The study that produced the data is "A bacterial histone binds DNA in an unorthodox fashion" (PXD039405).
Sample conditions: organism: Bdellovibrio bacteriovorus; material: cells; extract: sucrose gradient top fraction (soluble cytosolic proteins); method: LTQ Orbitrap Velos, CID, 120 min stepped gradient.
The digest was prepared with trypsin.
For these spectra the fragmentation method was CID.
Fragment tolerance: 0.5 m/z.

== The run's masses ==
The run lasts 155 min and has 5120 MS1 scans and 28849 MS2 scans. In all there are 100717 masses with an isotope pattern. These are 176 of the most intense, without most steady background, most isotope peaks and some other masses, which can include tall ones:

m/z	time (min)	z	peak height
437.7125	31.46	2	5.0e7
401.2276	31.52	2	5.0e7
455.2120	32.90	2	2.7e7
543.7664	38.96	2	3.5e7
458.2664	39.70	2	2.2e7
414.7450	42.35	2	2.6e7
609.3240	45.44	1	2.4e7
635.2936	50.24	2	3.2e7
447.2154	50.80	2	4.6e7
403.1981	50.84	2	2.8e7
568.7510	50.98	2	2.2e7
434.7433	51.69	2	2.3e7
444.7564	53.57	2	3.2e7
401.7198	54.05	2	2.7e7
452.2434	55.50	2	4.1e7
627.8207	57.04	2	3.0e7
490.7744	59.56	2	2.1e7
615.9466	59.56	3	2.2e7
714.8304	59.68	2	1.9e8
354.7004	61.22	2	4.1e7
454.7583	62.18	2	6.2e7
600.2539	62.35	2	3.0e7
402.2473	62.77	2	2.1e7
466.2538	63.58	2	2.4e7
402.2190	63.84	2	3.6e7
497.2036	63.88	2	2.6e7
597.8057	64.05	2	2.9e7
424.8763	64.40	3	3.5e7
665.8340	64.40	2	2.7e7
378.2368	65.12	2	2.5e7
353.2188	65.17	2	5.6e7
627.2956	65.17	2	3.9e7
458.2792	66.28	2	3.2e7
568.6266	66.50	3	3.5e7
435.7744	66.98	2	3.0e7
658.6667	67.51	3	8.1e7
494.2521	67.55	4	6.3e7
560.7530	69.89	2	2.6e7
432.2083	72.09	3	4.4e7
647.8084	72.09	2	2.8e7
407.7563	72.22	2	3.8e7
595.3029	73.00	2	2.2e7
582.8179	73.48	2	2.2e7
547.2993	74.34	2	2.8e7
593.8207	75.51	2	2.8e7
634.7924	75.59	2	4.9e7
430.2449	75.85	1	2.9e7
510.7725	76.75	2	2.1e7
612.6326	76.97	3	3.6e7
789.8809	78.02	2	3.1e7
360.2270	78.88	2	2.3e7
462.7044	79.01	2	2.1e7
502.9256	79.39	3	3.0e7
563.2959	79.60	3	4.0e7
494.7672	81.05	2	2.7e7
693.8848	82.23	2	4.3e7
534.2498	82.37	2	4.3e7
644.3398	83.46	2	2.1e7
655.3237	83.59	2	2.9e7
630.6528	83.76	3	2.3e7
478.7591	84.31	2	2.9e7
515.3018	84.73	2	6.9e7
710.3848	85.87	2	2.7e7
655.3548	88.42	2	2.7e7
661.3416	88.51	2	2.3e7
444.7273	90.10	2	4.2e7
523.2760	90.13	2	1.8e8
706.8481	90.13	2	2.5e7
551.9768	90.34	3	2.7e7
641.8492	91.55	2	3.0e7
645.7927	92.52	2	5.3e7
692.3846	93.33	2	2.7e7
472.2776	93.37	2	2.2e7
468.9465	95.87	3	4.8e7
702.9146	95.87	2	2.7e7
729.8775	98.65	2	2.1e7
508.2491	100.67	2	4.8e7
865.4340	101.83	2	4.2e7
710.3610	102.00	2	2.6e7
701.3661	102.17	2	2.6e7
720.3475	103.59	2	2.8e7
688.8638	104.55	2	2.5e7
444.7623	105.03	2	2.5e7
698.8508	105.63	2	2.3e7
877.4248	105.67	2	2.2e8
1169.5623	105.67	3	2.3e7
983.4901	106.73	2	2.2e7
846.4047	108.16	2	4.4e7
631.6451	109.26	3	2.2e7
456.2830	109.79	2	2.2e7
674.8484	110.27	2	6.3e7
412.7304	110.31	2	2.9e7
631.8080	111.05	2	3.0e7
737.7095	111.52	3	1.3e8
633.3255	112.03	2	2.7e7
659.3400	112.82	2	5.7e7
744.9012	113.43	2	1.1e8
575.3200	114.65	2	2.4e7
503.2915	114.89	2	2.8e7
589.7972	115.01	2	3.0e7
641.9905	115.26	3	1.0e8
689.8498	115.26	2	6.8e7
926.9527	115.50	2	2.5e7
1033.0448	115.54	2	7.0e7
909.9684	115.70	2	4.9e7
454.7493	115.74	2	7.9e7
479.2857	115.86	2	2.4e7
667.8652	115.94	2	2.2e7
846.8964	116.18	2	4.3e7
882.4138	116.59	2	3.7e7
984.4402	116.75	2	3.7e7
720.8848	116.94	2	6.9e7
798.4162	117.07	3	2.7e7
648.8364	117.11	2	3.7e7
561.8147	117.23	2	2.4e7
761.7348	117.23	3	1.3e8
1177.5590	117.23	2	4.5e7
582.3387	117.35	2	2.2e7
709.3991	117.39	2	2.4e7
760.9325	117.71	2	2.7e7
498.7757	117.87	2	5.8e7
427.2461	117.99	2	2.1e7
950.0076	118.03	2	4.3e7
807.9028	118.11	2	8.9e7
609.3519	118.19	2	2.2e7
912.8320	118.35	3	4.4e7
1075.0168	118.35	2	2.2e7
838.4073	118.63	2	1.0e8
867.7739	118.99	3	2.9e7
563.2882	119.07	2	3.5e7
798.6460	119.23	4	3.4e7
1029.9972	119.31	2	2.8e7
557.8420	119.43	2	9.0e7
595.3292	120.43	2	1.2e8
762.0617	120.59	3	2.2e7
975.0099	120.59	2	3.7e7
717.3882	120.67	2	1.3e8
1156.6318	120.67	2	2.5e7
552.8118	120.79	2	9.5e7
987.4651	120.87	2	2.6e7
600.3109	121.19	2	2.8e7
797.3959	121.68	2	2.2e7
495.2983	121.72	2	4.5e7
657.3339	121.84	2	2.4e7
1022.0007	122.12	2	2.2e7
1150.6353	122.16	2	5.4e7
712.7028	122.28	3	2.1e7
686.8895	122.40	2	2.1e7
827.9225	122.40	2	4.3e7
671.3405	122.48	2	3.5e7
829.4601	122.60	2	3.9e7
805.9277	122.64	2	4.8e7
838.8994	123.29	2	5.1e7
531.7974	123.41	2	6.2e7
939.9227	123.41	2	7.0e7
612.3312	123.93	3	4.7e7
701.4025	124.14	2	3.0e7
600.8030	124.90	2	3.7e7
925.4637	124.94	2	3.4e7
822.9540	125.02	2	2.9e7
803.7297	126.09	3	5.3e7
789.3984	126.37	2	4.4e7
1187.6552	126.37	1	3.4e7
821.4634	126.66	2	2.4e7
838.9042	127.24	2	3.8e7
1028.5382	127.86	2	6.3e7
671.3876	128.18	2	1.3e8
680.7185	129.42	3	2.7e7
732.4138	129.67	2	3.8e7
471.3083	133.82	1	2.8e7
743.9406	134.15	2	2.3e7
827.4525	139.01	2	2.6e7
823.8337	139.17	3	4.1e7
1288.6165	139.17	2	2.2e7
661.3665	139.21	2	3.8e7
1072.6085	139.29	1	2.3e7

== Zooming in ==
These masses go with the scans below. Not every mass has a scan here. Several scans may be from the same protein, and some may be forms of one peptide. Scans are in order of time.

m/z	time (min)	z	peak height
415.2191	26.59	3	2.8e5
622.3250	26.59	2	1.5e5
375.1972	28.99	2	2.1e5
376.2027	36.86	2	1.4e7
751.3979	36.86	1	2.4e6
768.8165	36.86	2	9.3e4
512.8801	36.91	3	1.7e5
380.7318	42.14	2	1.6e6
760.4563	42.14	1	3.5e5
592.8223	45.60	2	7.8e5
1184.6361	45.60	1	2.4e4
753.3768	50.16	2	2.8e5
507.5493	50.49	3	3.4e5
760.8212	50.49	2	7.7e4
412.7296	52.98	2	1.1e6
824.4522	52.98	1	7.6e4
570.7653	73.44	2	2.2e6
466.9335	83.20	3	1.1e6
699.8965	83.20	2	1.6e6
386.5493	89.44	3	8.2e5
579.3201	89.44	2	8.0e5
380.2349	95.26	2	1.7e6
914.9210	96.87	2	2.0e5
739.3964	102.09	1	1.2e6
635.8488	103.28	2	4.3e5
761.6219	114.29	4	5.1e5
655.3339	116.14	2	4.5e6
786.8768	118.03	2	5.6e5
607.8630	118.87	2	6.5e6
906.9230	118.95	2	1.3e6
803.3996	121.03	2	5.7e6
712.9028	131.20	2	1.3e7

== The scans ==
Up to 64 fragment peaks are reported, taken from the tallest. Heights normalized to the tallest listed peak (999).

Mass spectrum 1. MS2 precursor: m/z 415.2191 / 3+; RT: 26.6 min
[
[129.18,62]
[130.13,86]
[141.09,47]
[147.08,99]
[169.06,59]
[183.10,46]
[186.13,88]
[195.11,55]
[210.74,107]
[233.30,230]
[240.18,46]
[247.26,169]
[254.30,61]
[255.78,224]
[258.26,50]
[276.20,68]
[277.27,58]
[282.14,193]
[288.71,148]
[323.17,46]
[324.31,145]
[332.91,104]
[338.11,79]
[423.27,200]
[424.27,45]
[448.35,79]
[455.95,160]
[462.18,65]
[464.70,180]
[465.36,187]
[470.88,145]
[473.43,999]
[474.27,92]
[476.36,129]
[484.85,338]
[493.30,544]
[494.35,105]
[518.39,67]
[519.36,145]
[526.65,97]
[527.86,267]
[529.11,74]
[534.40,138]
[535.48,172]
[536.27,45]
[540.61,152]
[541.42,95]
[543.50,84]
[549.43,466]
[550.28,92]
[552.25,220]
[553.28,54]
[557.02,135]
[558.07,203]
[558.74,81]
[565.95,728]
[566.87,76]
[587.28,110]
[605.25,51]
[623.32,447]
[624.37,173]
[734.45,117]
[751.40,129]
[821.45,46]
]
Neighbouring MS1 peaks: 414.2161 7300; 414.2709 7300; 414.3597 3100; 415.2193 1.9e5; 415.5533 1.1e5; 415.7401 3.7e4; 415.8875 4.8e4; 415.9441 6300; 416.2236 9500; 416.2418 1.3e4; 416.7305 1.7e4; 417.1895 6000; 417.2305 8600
Matched peaks: y1-H2O at 129.18 | y1-NH3 at 130.13 | y1 at 147.08 | b4²⁺ at 247.26 | y2-H2O at 258.26 | y2 at 276.20 | b2-NH3 at 282.14 | y3 at 423.27 | y3 isotope at 424.27 | y8²⁺ at 473.43 | b8²⁺ at 484.85 | b4 at 493.30 | b4 isotope at 494.35 | b9²⁺ at 549.43 | y4 at 552.25 | y4 isotope at 553.28 | y9²⁺ at 565.95 | y5 at 623.32 | y5 isotope at 624.37 | y6 at 751.40 | b7 at 821.45
Assignment: LK(cam)GHQAEFEK
Chance of being right: 0.70
Runners-up: another sequence or form 0.30

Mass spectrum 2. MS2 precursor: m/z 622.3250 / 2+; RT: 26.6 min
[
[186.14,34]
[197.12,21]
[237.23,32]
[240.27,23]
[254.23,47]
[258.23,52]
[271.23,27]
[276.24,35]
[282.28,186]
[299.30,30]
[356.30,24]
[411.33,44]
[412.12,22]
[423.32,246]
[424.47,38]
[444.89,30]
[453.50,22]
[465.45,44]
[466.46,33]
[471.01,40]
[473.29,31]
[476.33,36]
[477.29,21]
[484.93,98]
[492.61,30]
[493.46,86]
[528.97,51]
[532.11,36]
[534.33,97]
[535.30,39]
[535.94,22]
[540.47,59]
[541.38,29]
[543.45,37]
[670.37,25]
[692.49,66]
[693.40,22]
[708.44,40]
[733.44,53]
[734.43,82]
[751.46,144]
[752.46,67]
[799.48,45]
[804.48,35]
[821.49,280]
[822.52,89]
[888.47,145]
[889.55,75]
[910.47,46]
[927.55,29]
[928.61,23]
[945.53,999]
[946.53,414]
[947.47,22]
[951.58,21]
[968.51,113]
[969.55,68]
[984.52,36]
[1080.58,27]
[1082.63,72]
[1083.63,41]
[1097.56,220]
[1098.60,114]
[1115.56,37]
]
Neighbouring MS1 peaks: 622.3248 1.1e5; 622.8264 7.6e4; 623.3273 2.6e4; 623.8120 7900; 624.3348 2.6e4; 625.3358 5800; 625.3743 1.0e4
Matched peaks: y2-H2O at 258.23 | a2 at 271.23 | y2 at 276.24 | b2-NH3 at 282.28 | b2 at 299.30 | b3 at 356.30 | y3 at 423.32 | y3 isotope at 424.47 | y7²⁺ at 444.89 | a4 at 465.45 | y8²⁺ at 473.29 | b4-NH3 at 476.33 | b8²⁺ at 484.93 | b4 at 493.46 | y4-H2O at 534.33 | b6 at 692.49 | b6 isotope at 693.40 | y6-H2O at 733.44 | y6-NH3 at 734.43 | y6 at 751.46 | y6 isotope at 752.46 | b7-NH3 at 804.48 | b7 at 821.49 | b7 isotope at 822.52 | y7 at 888.47 | y7 isotope at 889.55 | y8-H2O at 927.55 | y8 at 945.53 | y8 isotope at 946.53 | b8-NH3 at 951.58 | b8 at 968.51 | b8 isotope at 969.55 | b9-NH3 at 1080.58 | b9 at 1097.56 | b9 isotope at 1098.60
Assignment: LK(cam)GHQAEFEK
Chance of being right: 0.75
Runners-up: another sequence or form 0.25

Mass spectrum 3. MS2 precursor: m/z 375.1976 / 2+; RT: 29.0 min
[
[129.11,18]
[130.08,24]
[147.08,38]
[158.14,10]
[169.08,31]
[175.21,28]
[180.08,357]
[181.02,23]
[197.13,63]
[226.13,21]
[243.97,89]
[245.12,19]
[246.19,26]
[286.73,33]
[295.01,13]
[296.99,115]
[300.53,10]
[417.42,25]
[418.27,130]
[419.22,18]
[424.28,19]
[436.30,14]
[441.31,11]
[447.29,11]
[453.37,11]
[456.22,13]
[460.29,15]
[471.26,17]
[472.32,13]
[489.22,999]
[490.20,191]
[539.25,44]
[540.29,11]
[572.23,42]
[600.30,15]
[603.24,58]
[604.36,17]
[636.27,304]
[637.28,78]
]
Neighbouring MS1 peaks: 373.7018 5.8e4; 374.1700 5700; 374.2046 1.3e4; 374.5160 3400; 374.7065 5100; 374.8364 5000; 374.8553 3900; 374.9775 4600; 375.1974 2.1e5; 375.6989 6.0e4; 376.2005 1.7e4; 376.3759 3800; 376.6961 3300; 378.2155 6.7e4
Matched peaks: y1-NH3 at 130.08 | y1 at 147.08 | y2-H2O or b2-NH3 at 243.97 | y4 at 418.27 | y4 isotope at 419.22 | y5 at 489.22 | y5 isotope at 490.20 | b6 at 603.24 | b6 isotope at 604.36 | y6 at 636.27 | y6 isotope at 637.28
Assignment: IM(ox)AGVDK
Chance of being right: 0.80
Runners-up: another sequence or form 0.20

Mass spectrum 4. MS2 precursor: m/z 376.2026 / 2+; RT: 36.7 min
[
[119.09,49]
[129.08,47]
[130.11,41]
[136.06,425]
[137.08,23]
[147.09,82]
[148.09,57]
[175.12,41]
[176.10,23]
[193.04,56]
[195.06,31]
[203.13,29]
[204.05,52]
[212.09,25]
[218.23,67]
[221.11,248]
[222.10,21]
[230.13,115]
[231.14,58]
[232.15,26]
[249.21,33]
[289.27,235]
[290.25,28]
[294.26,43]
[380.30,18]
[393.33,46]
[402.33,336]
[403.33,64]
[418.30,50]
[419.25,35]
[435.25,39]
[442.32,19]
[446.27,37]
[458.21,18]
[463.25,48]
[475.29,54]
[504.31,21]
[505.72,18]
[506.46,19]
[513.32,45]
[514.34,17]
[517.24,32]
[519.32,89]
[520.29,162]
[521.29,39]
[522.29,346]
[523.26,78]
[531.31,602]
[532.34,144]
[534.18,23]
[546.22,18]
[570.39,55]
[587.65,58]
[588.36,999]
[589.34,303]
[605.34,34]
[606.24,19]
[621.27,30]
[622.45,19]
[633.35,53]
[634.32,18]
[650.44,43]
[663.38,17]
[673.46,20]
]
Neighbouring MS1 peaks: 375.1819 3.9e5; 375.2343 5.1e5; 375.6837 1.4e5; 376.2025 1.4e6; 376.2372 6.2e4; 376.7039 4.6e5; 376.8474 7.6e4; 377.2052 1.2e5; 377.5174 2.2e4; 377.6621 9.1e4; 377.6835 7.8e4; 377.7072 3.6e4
Matched peaks: y1-H2O at 129.08 | y1 at 147.09 | a2 at 193.04 | b2-H2O at 203.13 | y2 at 218.23 | b2 at 221.11 | y3 at 289.27 | y4 at 402.33 | y4 isotope at 403.33 | a4 at 435.25 | b4 at 463.25 | y5-H2O at 513.32 | y5 at 531.31 | y5 isotope at 532.34 | y6-H2O at 570.39 | y6 at 588.36 | y6 isotope at 589.34 | b6 at 605.34
Assignment: YGEIAAK
Chance of being right: 0.99

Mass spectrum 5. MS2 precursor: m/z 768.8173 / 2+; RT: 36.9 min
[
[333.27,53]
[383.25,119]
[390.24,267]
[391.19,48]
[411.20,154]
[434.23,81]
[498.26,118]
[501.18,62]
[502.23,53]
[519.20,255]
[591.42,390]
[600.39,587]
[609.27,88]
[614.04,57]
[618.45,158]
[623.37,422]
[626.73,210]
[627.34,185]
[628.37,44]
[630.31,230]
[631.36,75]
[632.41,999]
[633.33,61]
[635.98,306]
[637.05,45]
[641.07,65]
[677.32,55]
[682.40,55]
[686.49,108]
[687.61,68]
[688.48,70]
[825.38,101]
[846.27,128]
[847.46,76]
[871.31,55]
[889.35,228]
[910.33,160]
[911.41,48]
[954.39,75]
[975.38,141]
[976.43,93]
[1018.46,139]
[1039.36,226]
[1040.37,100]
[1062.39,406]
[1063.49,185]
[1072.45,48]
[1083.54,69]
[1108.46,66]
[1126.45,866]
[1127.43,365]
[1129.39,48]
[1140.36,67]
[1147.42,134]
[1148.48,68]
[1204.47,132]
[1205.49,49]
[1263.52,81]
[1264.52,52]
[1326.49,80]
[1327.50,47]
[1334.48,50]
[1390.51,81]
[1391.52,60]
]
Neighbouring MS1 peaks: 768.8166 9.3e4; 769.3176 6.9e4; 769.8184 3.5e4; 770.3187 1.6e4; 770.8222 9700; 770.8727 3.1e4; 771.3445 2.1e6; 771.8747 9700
Matched peaks: y2 at 333.27 | a4 at 383.25 | y3 at 390.24 | y3 isotope at 391.19 | b4 at 411.20 | b5 at 498.26 | y4-H2O at 501.18 | y4 at 519.20 | b6-H2O at 609.27 | y10-H2O²⁺ at 623.37 | b6 at 627.34 | b6 isotope at 628.37 | y5-H2O at 630.31 | y10²⁺ at 632.41 | b8-H2O at 871.31 | b8 at 889.35 | y7 at 910.33 | y7 isotope at 911.41 | b9 at 1018.46 | y8 at 1039.36 | y8 isotope at 1040.37 | y9-H2O at 1108.46 | y9 at 1126.45 | y9 isotope at 1127.43 | b10-H2O at 1129.39 | b10 at 1147.42 | b10 isotope at 1148.48 | b11 at 1204.47 | b11 isotope at 1205.49 | y10 at 1263.52 | y10 isotope at 1264.52 | y11 at 1334.48 | b12 at 1390.51 | b12 isotope at 1391.52
Assignment: TTAHSEM(ox)DEEGWK
Chance of being right: 0.99

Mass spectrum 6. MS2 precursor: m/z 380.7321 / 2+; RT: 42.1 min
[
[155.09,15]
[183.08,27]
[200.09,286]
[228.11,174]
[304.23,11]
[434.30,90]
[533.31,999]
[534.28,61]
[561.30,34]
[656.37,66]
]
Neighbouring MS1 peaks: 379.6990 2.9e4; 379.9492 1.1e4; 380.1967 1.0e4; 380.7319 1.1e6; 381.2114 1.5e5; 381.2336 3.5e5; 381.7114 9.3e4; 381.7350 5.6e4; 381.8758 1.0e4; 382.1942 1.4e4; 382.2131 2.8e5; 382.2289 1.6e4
Matched peaks: a2 at 200.09 | b2 at 228.11 | y4 at 434.30 | y5 at 533.31 | y5 isotope at 534.28
Assignment: NIVTSVK
Chance of being right: 0.90

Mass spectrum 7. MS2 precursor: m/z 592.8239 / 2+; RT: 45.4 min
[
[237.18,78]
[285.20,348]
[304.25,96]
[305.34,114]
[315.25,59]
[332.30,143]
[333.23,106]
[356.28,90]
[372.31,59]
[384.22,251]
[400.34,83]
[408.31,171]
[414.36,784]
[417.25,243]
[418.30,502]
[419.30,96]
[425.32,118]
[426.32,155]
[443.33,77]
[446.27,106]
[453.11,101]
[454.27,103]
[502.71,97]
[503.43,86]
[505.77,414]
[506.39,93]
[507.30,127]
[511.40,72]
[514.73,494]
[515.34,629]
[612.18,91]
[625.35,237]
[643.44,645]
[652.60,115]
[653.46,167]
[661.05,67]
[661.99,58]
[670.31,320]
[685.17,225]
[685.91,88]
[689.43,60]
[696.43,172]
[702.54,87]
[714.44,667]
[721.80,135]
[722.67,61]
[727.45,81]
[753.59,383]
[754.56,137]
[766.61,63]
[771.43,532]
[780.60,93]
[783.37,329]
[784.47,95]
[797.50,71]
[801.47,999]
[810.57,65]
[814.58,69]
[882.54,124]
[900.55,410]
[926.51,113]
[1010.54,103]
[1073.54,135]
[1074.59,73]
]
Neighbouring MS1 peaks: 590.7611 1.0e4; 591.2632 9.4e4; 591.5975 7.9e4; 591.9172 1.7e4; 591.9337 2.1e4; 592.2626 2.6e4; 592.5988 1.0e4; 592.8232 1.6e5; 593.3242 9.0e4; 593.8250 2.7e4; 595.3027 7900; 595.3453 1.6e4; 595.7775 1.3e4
Matched peaks: b3 at 285.20 | a4 at 356.28 | b4 at 384.22 | y4 at 414.36 | a5 at 443.33 | b5-NH3 at 454.27 | y10²⁺ at 514.73 | y5 at 515.34 | y6-H2O at 625.35 | y6 at 643.44 | b7-NH3 at 653.46 | b7 at 670.31 | y7-H2O at 696.43 | y7 at 714.44 | b8 at 771.43 | y8 at 801.47 | y9-H2O at 882.54 | y9 at 900.55 | b11 at 1010.54
Assignment: GVQVSAQTPAAR
Chance of being right: 0.99

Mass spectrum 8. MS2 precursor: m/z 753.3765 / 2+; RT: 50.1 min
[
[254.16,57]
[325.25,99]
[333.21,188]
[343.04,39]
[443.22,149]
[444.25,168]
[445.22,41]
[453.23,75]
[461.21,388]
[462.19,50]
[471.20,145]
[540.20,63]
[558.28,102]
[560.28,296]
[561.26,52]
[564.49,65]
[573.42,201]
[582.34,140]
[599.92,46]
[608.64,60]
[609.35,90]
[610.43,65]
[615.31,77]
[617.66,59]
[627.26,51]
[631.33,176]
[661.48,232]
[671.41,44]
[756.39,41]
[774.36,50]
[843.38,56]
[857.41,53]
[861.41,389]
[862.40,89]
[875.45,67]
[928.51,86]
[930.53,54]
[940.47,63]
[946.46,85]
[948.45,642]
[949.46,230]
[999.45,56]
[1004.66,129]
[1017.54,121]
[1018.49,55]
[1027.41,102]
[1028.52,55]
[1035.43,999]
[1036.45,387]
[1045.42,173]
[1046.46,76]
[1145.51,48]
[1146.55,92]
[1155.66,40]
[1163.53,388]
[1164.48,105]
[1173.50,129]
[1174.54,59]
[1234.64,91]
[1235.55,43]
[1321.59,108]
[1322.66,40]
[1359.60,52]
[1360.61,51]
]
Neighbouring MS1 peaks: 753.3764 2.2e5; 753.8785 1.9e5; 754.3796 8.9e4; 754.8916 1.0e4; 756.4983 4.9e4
Matched peaks: b3-H2O at 254.16 | b4-H2O at 325.25 | y3 at 333.21 | b4 at 343.04 | a5 or y4-H2O at 443.22 | y4-NH3 at 444.25 | y4-NH3 isotope at 445.22 | b5-H2O at 453.23 | y4 at 461.21 | y4 isotope at 462.19 | b5 at 471.20 | b6-H2O at 540.20 | b6 at 558.28 | y5 at 560.28 | y5 isotope at 561.26 | y11-H2O²⁺ at 573.42 | y11²⁺ at 582.34 | b7-H2O at 627.26 | y6 at 631.33 | y13²⁺ at 661.48 | b8-H2O at 756.39 | b8 at 774.36 | y8-H2O at 843.38 | b9-H2O at 857.41 | y8 at 861.41 | y8 isotope at 862.40 | b9 at 875.45 | b10-H2O at 928.51 | y9-H2O at 930.53 | b10 at 946.46 | y9 at 948.45 | y9 isotope at 949.46 | a11 or y10-H2O at 1017.54 | b11-H2O at 1027.41 | y10 at 1035.43 | y10 isotope at 1036.45 | b11 at 1045.42 | b11 isotope at 1046.46 | y11-NH3 at 1146.55 | b12-H2O at 1155.66 | y11 at 1163.53 | y11 isotope at 1164.48 | b12 at 1173.50 | b12 isotope at 1174.54 | y12 at 1234.64 | y12 isotope at 1235.55 | y13 at 1321.59 | y13 isotope at 1322.66 | b14 at 1359.60 | b14 isotope at 1360.61
Assignment: ALSAQSSETAVQGEK
Chance of being right: 0.99

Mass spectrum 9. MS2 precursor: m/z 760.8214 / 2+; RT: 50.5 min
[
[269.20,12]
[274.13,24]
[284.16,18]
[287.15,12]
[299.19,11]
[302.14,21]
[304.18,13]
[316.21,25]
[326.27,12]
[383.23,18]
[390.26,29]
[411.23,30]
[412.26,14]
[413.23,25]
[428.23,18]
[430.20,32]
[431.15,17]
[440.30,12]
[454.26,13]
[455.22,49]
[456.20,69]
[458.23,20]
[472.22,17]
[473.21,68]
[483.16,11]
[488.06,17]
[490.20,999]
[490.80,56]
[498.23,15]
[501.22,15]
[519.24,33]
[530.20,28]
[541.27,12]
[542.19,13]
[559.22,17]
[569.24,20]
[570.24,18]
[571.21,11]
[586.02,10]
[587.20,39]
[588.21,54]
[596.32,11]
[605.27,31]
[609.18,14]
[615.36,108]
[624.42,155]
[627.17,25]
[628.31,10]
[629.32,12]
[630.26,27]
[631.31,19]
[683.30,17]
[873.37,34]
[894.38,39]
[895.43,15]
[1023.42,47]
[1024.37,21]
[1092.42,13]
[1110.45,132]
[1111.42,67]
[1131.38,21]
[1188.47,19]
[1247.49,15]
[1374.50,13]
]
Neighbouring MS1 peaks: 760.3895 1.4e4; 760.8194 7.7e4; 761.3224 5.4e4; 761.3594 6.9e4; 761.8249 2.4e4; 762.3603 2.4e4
Relative to scan 5, the neutral mass is about 15.99 Da lighter. Shared peaks include scan 5's b4, b6, y3 and y4. Shifted by that mass: scan 5's b8 to 873.37, b10 to 1131.38, b11 to 1188.47, y7 to 894.38, y8 to 1023.42.
Matched peaks: b3 at 274.13 | y2-NH3 at 316.21 | y3 at 390.26 | b4 at 411.23 | y4 at 519.24 | y10-H2O²⁺ at 615.36 | y10²⁺ at 624.42 | b6 at 627.17 | b6 isotope at 628.31 | y5-H2O at 630.26 | b8 at 873.37 | y7 at 894.38 | y7 isotope at 895.43 | y8 at 1023.42 | y8 isotope at 1024.37 | y9 at 1110.45 | y9 isotope at 1111.42 | b10 at 1131.38 | b11 at 1188.47
Assignment: TTAHSEMDEEGWK
Chance of being right: 0.99

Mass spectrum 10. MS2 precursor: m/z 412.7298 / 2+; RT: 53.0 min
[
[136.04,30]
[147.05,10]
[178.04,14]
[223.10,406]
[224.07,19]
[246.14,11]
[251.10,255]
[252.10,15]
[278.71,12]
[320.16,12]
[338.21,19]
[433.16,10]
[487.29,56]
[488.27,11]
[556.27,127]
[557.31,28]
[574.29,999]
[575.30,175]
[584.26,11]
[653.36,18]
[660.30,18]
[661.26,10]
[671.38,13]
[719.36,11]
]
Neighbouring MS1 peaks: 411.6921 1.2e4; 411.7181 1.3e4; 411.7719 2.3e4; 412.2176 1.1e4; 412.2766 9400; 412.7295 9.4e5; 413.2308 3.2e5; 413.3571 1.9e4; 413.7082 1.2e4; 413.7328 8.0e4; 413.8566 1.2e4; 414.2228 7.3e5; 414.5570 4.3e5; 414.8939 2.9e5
Matched peaks: imm(Y) at 136.04 | y1 at 147.05 | a2 at 223.10 | y2 at 246.14 | b2 at 251.10 | y4 at 487.29 | y4 isotope at 488.27 | y5-H2O at 556.27 | y5 at 574.29 | y5 isotope at 575.30
Assignment: SYSIQVK
Chance of being right: 0.98

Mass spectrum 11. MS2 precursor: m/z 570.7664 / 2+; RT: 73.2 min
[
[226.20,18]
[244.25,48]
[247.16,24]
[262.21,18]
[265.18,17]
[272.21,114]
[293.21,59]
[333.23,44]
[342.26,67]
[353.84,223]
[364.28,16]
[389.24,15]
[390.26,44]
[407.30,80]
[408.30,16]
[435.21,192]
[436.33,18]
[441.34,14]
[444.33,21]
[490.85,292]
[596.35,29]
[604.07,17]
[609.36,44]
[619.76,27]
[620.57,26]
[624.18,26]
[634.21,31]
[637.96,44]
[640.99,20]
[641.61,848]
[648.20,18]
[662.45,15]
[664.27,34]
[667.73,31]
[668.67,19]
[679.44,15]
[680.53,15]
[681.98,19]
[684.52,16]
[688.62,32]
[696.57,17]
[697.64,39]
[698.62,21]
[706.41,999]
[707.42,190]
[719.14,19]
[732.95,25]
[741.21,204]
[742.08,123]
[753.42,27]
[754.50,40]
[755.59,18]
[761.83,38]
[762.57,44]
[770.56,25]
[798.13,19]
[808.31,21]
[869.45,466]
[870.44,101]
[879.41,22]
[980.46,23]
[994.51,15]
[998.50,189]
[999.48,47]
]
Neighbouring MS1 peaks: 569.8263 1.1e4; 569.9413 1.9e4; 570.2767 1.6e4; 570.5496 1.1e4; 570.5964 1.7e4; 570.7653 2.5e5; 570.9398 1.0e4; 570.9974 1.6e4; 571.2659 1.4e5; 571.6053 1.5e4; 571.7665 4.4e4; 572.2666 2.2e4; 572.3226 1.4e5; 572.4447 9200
Matched peaks: y2 at 262.21 | b3 at 272.21 | y3 at 333.23 | y6²⁺ at 353.84 | a4 at 407.30 | b4 at 435.21 | b4 isotope at 436.33 | y4-H2O at 444.33 | y8-H2O²⁺ at 490.85 | y5 at 609.36 | y6 at 706.41 | y6 isotope at 707.42 | b7 at 808.31 | y7 at 869.45 | y7 isotope at 870.44 | b8 at 879.41 | y8-H2O at 980.46 | b9 at 994.51 | y8 at 998.50 | y8 isotope at 999.48
Assignment: AAEYPFEADK
Chance of being right: 0.99

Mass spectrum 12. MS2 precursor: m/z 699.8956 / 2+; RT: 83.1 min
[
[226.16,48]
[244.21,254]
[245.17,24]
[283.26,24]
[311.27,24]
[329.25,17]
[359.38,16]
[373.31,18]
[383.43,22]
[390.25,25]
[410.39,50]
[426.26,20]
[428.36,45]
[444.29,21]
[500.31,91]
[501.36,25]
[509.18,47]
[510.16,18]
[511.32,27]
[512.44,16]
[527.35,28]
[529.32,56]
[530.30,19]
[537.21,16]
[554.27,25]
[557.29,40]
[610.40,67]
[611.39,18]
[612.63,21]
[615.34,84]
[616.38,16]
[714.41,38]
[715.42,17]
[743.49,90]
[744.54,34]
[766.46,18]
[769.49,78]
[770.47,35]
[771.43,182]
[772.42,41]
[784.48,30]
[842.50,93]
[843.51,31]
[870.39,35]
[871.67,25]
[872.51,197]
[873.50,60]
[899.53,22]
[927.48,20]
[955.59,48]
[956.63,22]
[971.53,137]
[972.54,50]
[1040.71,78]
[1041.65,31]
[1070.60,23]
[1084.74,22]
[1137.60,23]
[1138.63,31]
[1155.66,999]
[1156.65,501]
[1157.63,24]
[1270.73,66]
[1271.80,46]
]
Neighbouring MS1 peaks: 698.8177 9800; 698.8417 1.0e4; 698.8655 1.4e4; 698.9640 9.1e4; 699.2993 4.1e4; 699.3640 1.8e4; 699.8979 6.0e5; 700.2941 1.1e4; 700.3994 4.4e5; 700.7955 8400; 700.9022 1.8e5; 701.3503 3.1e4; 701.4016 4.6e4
Matched peaks: y2-H2O at 226.16 | y2 at 244.21 | b4-H2O at 426.26 | b4 at 444.29 | y5-H2O at 511.32 | b5 at 557.29 | y7 at 743.49 | y7 isotope at 744.54 | b7 at 769.49 | b7 isotope at 770.47 | y8 at 842.50 | y8 isotope at 843.51 | b8 at 870.39 | a9 at 899.53 | b9 at 927.48 | y9 at 955.59 | y9 isotope at 956.63 | b10 at 1040.71 | b10 isotope at 1041.65 | y10 at 1084.74 | b11-H2O at 1137.60 | b11-NH3 at 1138.63 | b11 at 1155.66 | b11 isotope at 1156.65 | y12 at 1270.73 | y12 isotope at 1271.80
Assignment: KGEELVITGIDPK
Chance of being right: 0.99

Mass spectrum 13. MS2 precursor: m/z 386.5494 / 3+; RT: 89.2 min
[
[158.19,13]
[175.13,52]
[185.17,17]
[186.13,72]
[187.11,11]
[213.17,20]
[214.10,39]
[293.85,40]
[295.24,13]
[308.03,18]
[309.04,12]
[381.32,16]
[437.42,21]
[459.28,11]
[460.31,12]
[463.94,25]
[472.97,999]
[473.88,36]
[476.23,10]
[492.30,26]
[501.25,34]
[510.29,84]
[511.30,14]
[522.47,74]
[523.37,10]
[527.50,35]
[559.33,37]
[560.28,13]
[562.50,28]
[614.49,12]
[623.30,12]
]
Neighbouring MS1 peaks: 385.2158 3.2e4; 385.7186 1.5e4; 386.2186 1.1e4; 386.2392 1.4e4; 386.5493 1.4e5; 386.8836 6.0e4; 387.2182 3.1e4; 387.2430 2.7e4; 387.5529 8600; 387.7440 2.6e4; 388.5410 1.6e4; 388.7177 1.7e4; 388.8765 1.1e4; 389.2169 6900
Matched peaks: a2 at 186.13 | b2 at 214.10 | y7²⁺ at 437.42 | y8²⁺ at 472.97 | y4-H2O at 492.30 | y4 at 510.29 | y4 isotope at 511.30 | y9²⁺ at 522.47 | y5 at 623.30
Assignment: NVAHILESFK
Chance of being right: 0.99

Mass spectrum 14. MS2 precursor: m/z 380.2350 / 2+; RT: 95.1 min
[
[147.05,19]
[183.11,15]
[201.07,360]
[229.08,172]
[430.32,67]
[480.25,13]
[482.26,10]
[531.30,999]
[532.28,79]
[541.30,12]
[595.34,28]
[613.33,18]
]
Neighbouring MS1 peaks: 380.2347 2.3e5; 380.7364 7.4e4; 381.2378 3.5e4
Matched peaks: y1 at 147.05 | a2 at 201.07 | b2 at 229.08 | y4 at 430.32 | b5-H2O at 482.26 | y5 at 531.30 | y5 isotope at 532.28 | b6-H2O at 595.34 | b6 at 613.33
Assignment: DITGLIK
Chance of being right: 0.75
Runners-up: another sequence or form 0.25

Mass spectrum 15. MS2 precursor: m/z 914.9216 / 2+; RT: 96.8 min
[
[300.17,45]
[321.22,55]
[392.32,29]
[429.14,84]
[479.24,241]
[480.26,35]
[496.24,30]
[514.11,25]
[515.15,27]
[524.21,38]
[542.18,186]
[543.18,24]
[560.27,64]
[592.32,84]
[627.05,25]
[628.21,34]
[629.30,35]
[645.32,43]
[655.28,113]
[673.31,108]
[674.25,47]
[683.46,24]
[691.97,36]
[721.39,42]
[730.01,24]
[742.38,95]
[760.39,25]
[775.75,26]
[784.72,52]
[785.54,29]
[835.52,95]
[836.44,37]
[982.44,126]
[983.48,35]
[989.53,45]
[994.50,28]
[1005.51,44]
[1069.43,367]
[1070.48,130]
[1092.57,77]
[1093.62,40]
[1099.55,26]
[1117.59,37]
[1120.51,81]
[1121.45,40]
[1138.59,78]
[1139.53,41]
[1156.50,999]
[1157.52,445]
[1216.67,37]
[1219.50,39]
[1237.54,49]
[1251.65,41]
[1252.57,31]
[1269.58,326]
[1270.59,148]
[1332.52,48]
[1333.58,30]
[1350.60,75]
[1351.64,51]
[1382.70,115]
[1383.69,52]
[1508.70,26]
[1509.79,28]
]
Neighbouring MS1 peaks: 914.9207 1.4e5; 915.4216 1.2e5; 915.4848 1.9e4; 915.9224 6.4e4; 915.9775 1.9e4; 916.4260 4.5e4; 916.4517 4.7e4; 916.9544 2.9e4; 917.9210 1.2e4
Matched peaks: b3-H2O at 300.17 | y3 at 321.22 | y4 at 392.32 | b4-H2O at 429.14 | y5 at 479.24 | y5 isotope at 480.26 | b5-H2O at 542.18 | b5 at 560.27 | y6 at 592.32 | a6 at 645.32 | b6-H2O at 655.28 | b6 at 673.31 | b6 isotope at 674.25 | y13²⁺ at 691.97 | y7 at 721.39 | b7-H2O at 742.38 | b7 at 760.39 | y8 at 835.52 | y8 isotope at 836.44 | y9 at 982.44 | y9 isotope at 983.48 | b9 at 994.50 | y10 at 1069.43 | y10 isotope at 1070.48 | y11-H2O at 1138.59 | y11 at 1156.50 | y11 isotope at 1157.52 | b11-H2O at 1219.50 | b11 at 1237.54 | y12-H2O at 1251.65 | y12 at 1269.58 | y12 isotope at 1270.59 | b12-H2O at 1332.52 | b12 at 1350.60 | b12 isotope at 1351.64 | y13 at 1382.70 | y13 isotope at 1383.69 | b14 at 1508.70 | b14 isotope at 1509.79
Assignment: EMGELLSSM(ox)NEISASSK
Chance of being right: 0.99

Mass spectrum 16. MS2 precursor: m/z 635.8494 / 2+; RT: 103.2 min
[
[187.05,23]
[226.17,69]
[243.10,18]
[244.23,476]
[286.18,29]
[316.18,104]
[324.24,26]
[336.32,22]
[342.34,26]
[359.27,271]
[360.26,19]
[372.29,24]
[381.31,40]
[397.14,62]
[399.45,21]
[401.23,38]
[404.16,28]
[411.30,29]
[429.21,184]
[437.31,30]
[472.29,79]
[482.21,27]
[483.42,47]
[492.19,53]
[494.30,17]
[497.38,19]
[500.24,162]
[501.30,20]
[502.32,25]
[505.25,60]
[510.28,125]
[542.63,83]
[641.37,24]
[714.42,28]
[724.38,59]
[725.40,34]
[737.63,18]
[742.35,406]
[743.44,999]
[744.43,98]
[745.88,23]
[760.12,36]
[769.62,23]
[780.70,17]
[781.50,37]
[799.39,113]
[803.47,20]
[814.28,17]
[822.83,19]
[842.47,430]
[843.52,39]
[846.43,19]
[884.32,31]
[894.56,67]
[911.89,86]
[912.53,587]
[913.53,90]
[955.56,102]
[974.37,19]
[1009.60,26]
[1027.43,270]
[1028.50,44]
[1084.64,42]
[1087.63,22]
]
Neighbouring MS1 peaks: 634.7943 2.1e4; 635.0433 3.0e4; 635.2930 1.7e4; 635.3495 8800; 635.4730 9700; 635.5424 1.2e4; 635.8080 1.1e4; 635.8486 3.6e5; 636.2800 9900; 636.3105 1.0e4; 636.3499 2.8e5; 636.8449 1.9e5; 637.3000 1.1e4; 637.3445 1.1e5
Against scan 12, this peptide measures about 128.09 Da lighter. Recurring here: that scan's y2, y7, y8, y9 and y10. Moved by the same mass: scan 12's b4 to 316.18 (b3 here), b5 to 429.21 (b4 here), b7 to 641.37 (b6 here), b8 to 742.35 (b7 here), b9 to 799.39 (b8 here).
Matched peaks: b2 at 187.05 | y2-H2O at 226.17 | y2 at 244.23 | b3 at 316.18 | y3 at 359.27 | y3 isotope at 360.26 | y7²⁺ at 372.29 | a4 at 401.23 | b4-H2O at 411.30 | b4 at 429.21 | y4 at 472.29 | a5 at 500.24 | b5-H2O at 510.28 | y10²⁺ at 542.63 | b6 at 641.37 | a7 at 714.42 | b7-H2O at 724.38 | b7 at 742.35 | y7 at 743.44 | y7 isotope at 744.43 | b8-H2O at 781.50 | b8 at 799.39 | y8 at 842.47 | y8 isotope at 843.52 | b9-H2O at 894.56 | b9 at 912.53 | b9 isotope at 913.53 | y9 at 955.56 | b10-H2O at 1009.60 | b10 at 1027.43 | b10 isotope at 1028.50 | y10 at 1084.64
Assignment: GEELVITGIDPK
Chance of being right: 0.99

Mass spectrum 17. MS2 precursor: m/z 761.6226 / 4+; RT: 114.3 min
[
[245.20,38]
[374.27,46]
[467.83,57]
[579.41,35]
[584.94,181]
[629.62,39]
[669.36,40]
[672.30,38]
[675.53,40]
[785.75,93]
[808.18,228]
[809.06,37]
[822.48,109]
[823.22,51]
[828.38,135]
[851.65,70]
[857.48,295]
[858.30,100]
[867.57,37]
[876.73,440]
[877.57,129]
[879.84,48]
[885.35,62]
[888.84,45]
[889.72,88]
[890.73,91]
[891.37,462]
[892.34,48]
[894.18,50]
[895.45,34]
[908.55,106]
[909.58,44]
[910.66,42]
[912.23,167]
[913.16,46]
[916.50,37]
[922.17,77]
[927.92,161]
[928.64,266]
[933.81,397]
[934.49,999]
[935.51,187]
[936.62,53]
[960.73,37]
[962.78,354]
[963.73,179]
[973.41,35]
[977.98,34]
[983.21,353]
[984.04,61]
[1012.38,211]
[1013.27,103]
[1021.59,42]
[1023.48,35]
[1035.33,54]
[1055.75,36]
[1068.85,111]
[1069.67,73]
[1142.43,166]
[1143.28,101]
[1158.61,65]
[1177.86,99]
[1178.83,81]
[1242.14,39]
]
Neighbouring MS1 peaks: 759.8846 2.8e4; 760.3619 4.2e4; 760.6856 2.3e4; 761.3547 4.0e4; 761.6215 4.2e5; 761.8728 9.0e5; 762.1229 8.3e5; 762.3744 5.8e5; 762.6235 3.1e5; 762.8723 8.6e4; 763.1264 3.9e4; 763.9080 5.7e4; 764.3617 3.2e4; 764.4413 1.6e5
Matched peaks: b2 at 245.20 | b3 at 374.27 | y8²⁺ at 467.83 | y5 at 579.41 | y15³⁺ at 584.94 | b6-H2O at 672.30 | y21³⁺ at 785.75 | y14²⁺ at 808.18 | y22³⁺ at 828.38 | y23³⁺ at 857.48 | y15²⁺ at 876.73 | b16²⁺ at 894.18 | b8 at 908.55 | b8 isotope at 909.58 | y16²⁺ at 912.23 | y8-H2O at 916.50 | y25³⁺ at 933.81 | y8 at 934.49 | y8 isotope at 935.51 | y17²⁺ at 962.78 | y26³⁺ at 983.21 | y18²⁺ at 1012.38 | b9 at 1021.59 | b19²⁺ at 1055.75 | y19²⁺ at 1068.85 | y20²⁺ at 1142.43 | y10 at 1158.61 | y21²⁺ at 1177.86
Assignment: PFETSQAFLVTAHGNWVSHPEESMITK
Chance of being right: 0.99

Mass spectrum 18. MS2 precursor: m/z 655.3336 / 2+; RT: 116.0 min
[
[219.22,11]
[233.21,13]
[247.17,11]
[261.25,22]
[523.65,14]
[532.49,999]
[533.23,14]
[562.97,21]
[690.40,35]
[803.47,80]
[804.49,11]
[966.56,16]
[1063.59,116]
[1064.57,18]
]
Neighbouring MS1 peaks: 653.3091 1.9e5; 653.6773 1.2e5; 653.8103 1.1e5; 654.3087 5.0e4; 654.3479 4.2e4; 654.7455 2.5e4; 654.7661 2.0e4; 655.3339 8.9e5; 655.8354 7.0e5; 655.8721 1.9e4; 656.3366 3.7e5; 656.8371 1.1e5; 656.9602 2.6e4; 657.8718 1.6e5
Matched peaks: a2 at 219.22 | b2 at 247.17 | y3 at 261.25 | y9²⁺ at 532.49 | y6 at 690.40 | y7 at 803.47 | y7 isotope at 804.49 | y8 at 966.56 | y9 at 1063.59 | y9 isotope at 1064.57
Assignment: FVPYLNWEGGK
Chance of being right: 0.99

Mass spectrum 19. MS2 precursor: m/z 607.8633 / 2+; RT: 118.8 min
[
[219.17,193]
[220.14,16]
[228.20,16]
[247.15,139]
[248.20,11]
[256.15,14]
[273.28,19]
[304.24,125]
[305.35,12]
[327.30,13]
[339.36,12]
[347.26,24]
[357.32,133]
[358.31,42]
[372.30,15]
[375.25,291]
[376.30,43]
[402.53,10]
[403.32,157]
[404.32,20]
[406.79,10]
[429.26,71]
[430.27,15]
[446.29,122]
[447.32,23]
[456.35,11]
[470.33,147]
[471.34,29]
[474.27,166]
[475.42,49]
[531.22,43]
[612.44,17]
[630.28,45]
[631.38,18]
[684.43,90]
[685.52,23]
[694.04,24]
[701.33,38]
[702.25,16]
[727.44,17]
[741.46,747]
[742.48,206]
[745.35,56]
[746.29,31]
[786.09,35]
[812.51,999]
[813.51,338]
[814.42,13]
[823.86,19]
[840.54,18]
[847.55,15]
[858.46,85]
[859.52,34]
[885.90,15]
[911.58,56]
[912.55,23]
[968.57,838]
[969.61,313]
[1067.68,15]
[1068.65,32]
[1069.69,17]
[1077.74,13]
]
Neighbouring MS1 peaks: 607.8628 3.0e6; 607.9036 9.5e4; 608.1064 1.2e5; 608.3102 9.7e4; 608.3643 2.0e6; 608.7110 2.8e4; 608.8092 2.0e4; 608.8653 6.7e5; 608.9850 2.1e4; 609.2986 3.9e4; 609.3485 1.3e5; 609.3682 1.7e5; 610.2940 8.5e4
Matched peaks: a2 at 219.17 | b2 at 247.15 | b3 at 304.24 | y3 at 357.32 | y3 isotope at 358.31 | a4 at 375.25 | b4 at 403.32 | b4 isotope at 404.32 | a5 at 446.29 | y4 at 470.33 | y4 isotope at 471.34 | b5 at 474.27 | b5 isotope at 475.42 | b6 at 531.22 | b7 at 630.28 | b7 isotope at 631.38 | y6 at 684.43 | y6 isotope at 685.52 | y7 at 741.46 | y7 isotope at 742.48 | b8 at 745.35 | b8 isotope at 746.29 | y8 at 812.51 | y8 isotope at 813.51 | b9 at 858.46 | b9 isotope at 859.52 | y9 at 911.58 | y9 isotope at 912.55 | y10 at 968.57 | y10 isotope at 969.61 | b11 at 1068.65 | b11 isotope at 1069.69
Assignment: FVGVAGVDLPLK
Chance of being right: 0.99

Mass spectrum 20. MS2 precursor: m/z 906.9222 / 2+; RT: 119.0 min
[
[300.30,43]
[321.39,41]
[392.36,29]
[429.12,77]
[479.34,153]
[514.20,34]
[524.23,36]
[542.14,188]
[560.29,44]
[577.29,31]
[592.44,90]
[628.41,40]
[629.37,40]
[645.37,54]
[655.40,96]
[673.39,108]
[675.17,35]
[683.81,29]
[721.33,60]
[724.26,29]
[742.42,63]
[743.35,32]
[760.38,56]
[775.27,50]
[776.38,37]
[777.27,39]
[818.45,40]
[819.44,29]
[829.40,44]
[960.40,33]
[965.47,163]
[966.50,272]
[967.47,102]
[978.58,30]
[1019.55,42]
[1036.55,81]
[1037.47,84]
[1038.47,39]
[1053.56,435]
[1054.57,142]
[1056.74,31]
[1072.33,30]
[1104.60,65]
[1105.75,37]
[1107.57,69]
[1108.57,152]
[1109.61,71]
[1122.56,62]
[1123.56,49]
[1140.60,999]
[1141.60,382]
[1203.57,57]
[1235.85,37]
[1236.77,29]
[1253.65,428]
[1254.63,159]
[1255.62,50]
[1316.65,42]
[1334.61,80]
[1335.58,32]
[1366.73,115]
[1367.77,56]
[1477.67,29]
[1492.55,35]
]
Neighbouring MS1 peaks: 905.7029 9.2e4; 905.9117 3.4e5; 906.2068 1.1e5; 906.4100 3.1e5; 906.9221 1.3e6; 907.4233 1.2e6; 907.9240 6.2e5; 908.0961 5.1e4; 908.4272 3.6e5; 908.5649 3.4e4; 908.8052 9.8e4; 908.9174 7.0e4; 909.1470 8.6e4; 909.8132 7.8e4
Compared with scan 15, the neutral mass is about 16.00 Da lighter. Shared peaks include scan 15's b5, b6, b7, y3, y4, y5, y6 and y7. Shifted by that mass: that scan's b9 to 978.58, b12 to 1334.61, y9 to 966.50, y10 to 1053.56, y11 to 1140.60.
Matched peaks: b3-H2O at 300.30 | y3 at 321.39 | y4 at 392.36 | b4-H2O at 429.12 | y5 at 479.34 | b5 at 560.29 | y6 at 592.44 | a6 at 645.37 | b6-H2O at 655.40 | b6 at 673.39 | y7 at 721.33 | b7-H2O at 742.42 | b7 at 760.38 | y8-NH3 at 818.45 | b8-H2O at 829.40 | b9-H2O at 960.40 | y9 at 966.50 | y9 isotope at 967.47 | b9 at 978.58 | y10-NH3 at 1036.55 | y10 at 1053.56 | y10 isotope at 1054.57 | y11-H2O at 1122.56 | y11 at 1140.60 | y11 isotope at 1141.60 | b11-H2O at 1203.57 | y12 at 1253.65 | y12 isotope at 1254.63 | b12-H2O at 1316.65 | b12 at 1334.61 | b12 isotope at 1335.58 | y13 at 1366.73 | y13 isotope at 1367.77
Assignment: EMGELLSSMNEISASSK
Chance of being right: 0.99

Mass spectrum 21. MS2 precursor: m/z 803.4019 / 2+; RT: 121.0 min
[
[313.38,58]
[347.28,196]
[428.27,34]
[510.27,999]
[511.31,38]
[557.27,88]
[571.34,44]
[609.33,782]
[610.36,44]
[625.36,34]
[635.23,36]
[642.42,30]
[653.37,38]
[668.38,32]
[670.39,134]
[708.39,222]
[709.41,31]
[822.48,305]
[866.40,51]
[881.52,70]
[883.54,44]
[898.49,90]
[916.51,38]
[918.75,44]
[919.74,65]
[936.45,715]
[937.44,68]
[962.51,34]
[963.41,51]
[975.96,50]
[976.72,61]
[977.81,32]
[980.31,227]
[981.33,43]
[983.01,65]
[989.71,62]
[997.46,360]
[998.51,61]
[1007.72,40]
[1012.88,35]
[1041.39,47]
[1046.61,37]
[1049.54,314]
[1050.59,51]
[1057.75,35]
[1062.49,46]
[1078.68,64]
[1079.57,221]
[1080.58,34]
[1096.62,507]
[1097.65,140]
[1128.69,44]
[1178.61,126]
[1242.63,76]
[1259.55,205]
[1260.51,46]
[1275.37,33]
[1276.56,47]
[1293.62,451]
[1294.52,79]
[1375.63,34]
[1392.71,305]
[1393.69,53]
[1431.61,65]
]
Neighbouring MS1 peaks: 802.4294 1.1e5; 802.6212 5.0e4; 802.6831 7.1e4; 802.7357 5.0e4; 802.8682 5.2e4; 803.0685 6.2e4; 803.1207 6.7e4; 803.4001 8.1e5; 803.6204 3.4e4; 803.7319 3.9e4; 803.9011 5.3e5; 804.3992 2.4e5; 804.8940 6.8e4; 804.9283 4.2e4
Matched peaks: y3 at 347.28 | b4 at 428.27 | y4 at 510.27 | y4 isotope at 511.31 | b5 at 557.27 | y5 at 609.33 | y5 isotope at 610.36 | a6 at 642.42 | b6-NH3 at 653.37 | b6 at 670.39 | y6 at 708.39 | y6 isotope at 709.41 | y7 at 822.48 | b8-NH3 at 881.52 | b8 at 898.49 | y8 at 936.45 | y8 isotope at 937.44 | b9 at 997.46 | b9 isotope at 998.51 | y9 at 1049.54 | y9 isotope at 1050.59 | b10-H2O at 1078.68 | b10-NH3 at 1079.57 | b10-NH3 isotope at 1080.58 | b10 at 1096.62 | b10 isotope at 1097.65 | y10 at 1178.61 | b11-NH3 at 1242.63 | b11 at 1259.55 | b11 isotope at 1260.51 | y11-NH3 at 1276.56 | y11 at 1293.62 | y11 isotope at 1294.52 | y12-NH3 at 1375.63 | y12 at 1392.71 | y12 isotope at 1393.69 | b13 at 1431.61
Assignment: NVVDELNNVVYGDR
Chance of being right: 0.99

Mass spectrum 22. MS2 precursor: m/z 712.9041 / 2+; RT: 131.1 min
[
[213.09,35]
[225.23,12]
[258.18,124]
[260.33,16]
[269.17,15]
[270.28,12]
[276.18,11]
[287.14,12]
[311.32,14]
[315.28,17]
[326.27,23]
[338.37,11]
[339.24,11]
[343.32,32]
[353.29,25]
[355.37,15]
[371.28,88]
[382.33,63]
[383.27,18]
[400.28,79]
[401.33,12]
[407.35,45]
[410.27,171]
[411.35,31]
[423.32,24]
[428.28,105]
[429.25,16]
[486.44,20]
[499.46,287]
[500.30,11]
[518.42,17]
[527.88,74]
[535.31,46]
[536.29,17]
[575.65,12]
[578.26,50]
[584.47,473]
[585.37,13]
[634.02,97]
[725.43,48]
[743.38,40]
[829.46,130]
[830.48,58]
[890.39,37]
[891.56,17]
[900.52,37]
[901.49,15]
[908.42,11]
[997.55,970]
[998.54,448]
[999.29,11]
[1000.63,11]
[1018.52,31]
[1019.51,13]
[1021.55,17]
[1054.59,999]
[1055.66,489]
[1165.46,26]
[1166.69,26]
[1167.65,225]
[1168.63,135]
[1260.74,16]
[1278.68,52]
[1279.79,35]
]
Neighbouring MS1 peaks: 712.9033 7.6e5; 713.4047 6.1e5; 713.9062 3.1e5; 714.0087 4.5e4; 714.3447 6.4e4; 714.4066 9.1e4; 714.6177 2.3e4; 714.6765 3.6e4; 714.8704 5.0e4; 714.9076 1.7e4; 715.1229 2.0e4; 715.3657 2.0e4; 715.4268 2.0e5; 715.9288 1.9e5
Matched peaks: b3 at 258.18 | a4 at 343.32 | b4-H2O at 353.29 | b4 at 371.28 | a5 at 400.28 | y3 at 407.35 | b5-H2O at 410.27 | b5-H2O isotope at 411.35 | b5 at 428.28 | b5 isotope at 429.25 | y8²⁺ at 499.46 | y9²⁺ at 527.88 | y4 at 535.31 | y4 isotope at 536.29 | b7-H2O at 578.26 | y10²⁺ at 584.47 | y11²⁺ at 634.02 | b8-H2O at 725.43 | b8 at 743.38 | y6 at 829.46 | y6 isotope at 830.48 | b9 at 890.39 | b9 isotope at 891.56 | y7 at 900.52 | y7 isotope at 901.49 | y8 at 997.55 | y8 isotope at 998.54 | b10 at 1018.52 | b10 isotope at 1019.51 | y9 at 1054.59 | y9 isotope at 1055.66 | b11 at 1165.46 | y10 at 1167.65 | y10 isotope at 1168.63 | b12 at 1278.68 | b12 isotope at 1279.79
Assignment: TGVLGPAFFQFLK
Chance of being right: 0.99

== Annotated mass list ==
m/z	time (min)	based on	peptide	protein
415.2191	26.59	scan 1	LK(cam)GHQAEFEK (uncertain)	Hemerythrin-like domain-containing protein (Q6MHK9), if the peptide is right
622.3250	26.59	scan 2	LK(cam)GHQAEFEK (uncertain)	Hemerythrin-like domain-containing protein (Q6MHK9), if the peptide is right
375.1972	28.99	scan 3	IM(ox)AGVDK (uncertain)	-
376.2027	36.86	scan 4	YGEIAAK	Hemerythrin-like domain-containing protein (Q6MHK9)
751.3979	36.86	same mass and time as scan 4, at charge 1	YGEIAAK	Hemerythrin-like domain-containing protein (Q6MHK9)
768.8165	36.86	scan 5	TTAHSEM(ox)DEEGWK	mcp
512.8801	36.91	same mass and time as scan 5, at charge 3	TTAHSEM(ox)DEEGWK	mcp
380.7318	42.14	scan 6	NIVTSVK	mcp
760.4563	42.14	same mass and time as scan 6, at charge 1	NIVTSVK	mcp
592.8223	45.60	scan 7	GVQVSAQTPAAR	mcp
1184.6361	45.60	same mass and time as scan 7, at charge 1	GVQVSAQTPAAR	mcp
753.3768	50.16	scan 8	ALSAQSSETAVQGEK	mcp
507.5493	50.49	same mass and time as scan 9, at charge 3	TTAHSEMDEEGWK	mcp
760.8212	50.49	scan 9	TTAHSEMDEEGWK	mcp
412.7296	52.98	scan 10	SYSIQVK	mcp
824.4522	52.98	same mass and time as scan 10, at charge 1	SYSIQVK	mcp
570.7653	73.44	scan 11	AAEYPFEADK	mcp
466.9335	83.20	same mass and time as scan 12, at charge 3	KGEELVITGIDPK	mcp
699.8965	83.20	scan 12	KGEELVITGIDPK	mcp
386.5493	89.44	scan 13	NVAHILESFK	mcp
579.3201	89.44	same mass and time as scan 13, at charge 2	NVAHILESFK	mcp
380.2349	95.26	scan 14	DITGLIK (uncertain)	mcp, if the peptide is right
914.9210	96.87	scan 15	EMGELLSSM(ox)NEISASSK	mcp
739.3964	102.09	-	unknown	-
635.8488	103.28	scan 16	GEELVITGIDPK	mcp
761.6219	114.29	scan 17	PFETSQAFLVTAHGNWVSHPEESMITK	mcp
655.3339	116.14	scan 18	FVPYLNWEGGK	mcp
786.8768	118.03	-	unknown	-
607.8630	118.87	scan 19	FVGVAGVDLPLK	mcp
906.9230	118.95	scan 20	EMGELLSSMNEISASSK	mcp
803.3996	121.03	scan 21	NVVDELNNVVYGDR	mcp
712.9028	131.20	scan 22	TGVLGPAFFQFLK	Hemerythrin-like domain-containing protein (Q6MHK9)

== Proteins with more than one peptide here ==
- Scans 4 and 22: 2 peptides of Hemerythrin-like domain-containing protein (Bd3532, Q6MHK9). These scans cover residues 101-113 and 127-133 of its 136 residues. Scans 1 and 2 may belong here too.
- Scans 5, 6, 7, 8, 9, 10, 11, 12, 13, 15, 16, 17, 18, 19, 20 and 21: 14 peptides of Methyl-accepting chemotaxis protein (mcp, Q6MNZ1). These scans cover residues 4-10, 70-79, 134-144, 201-212, 223-259, 266-278, 412-443, 528-534 and 594-632 of its 634 residues. Scan 14 may belong here too.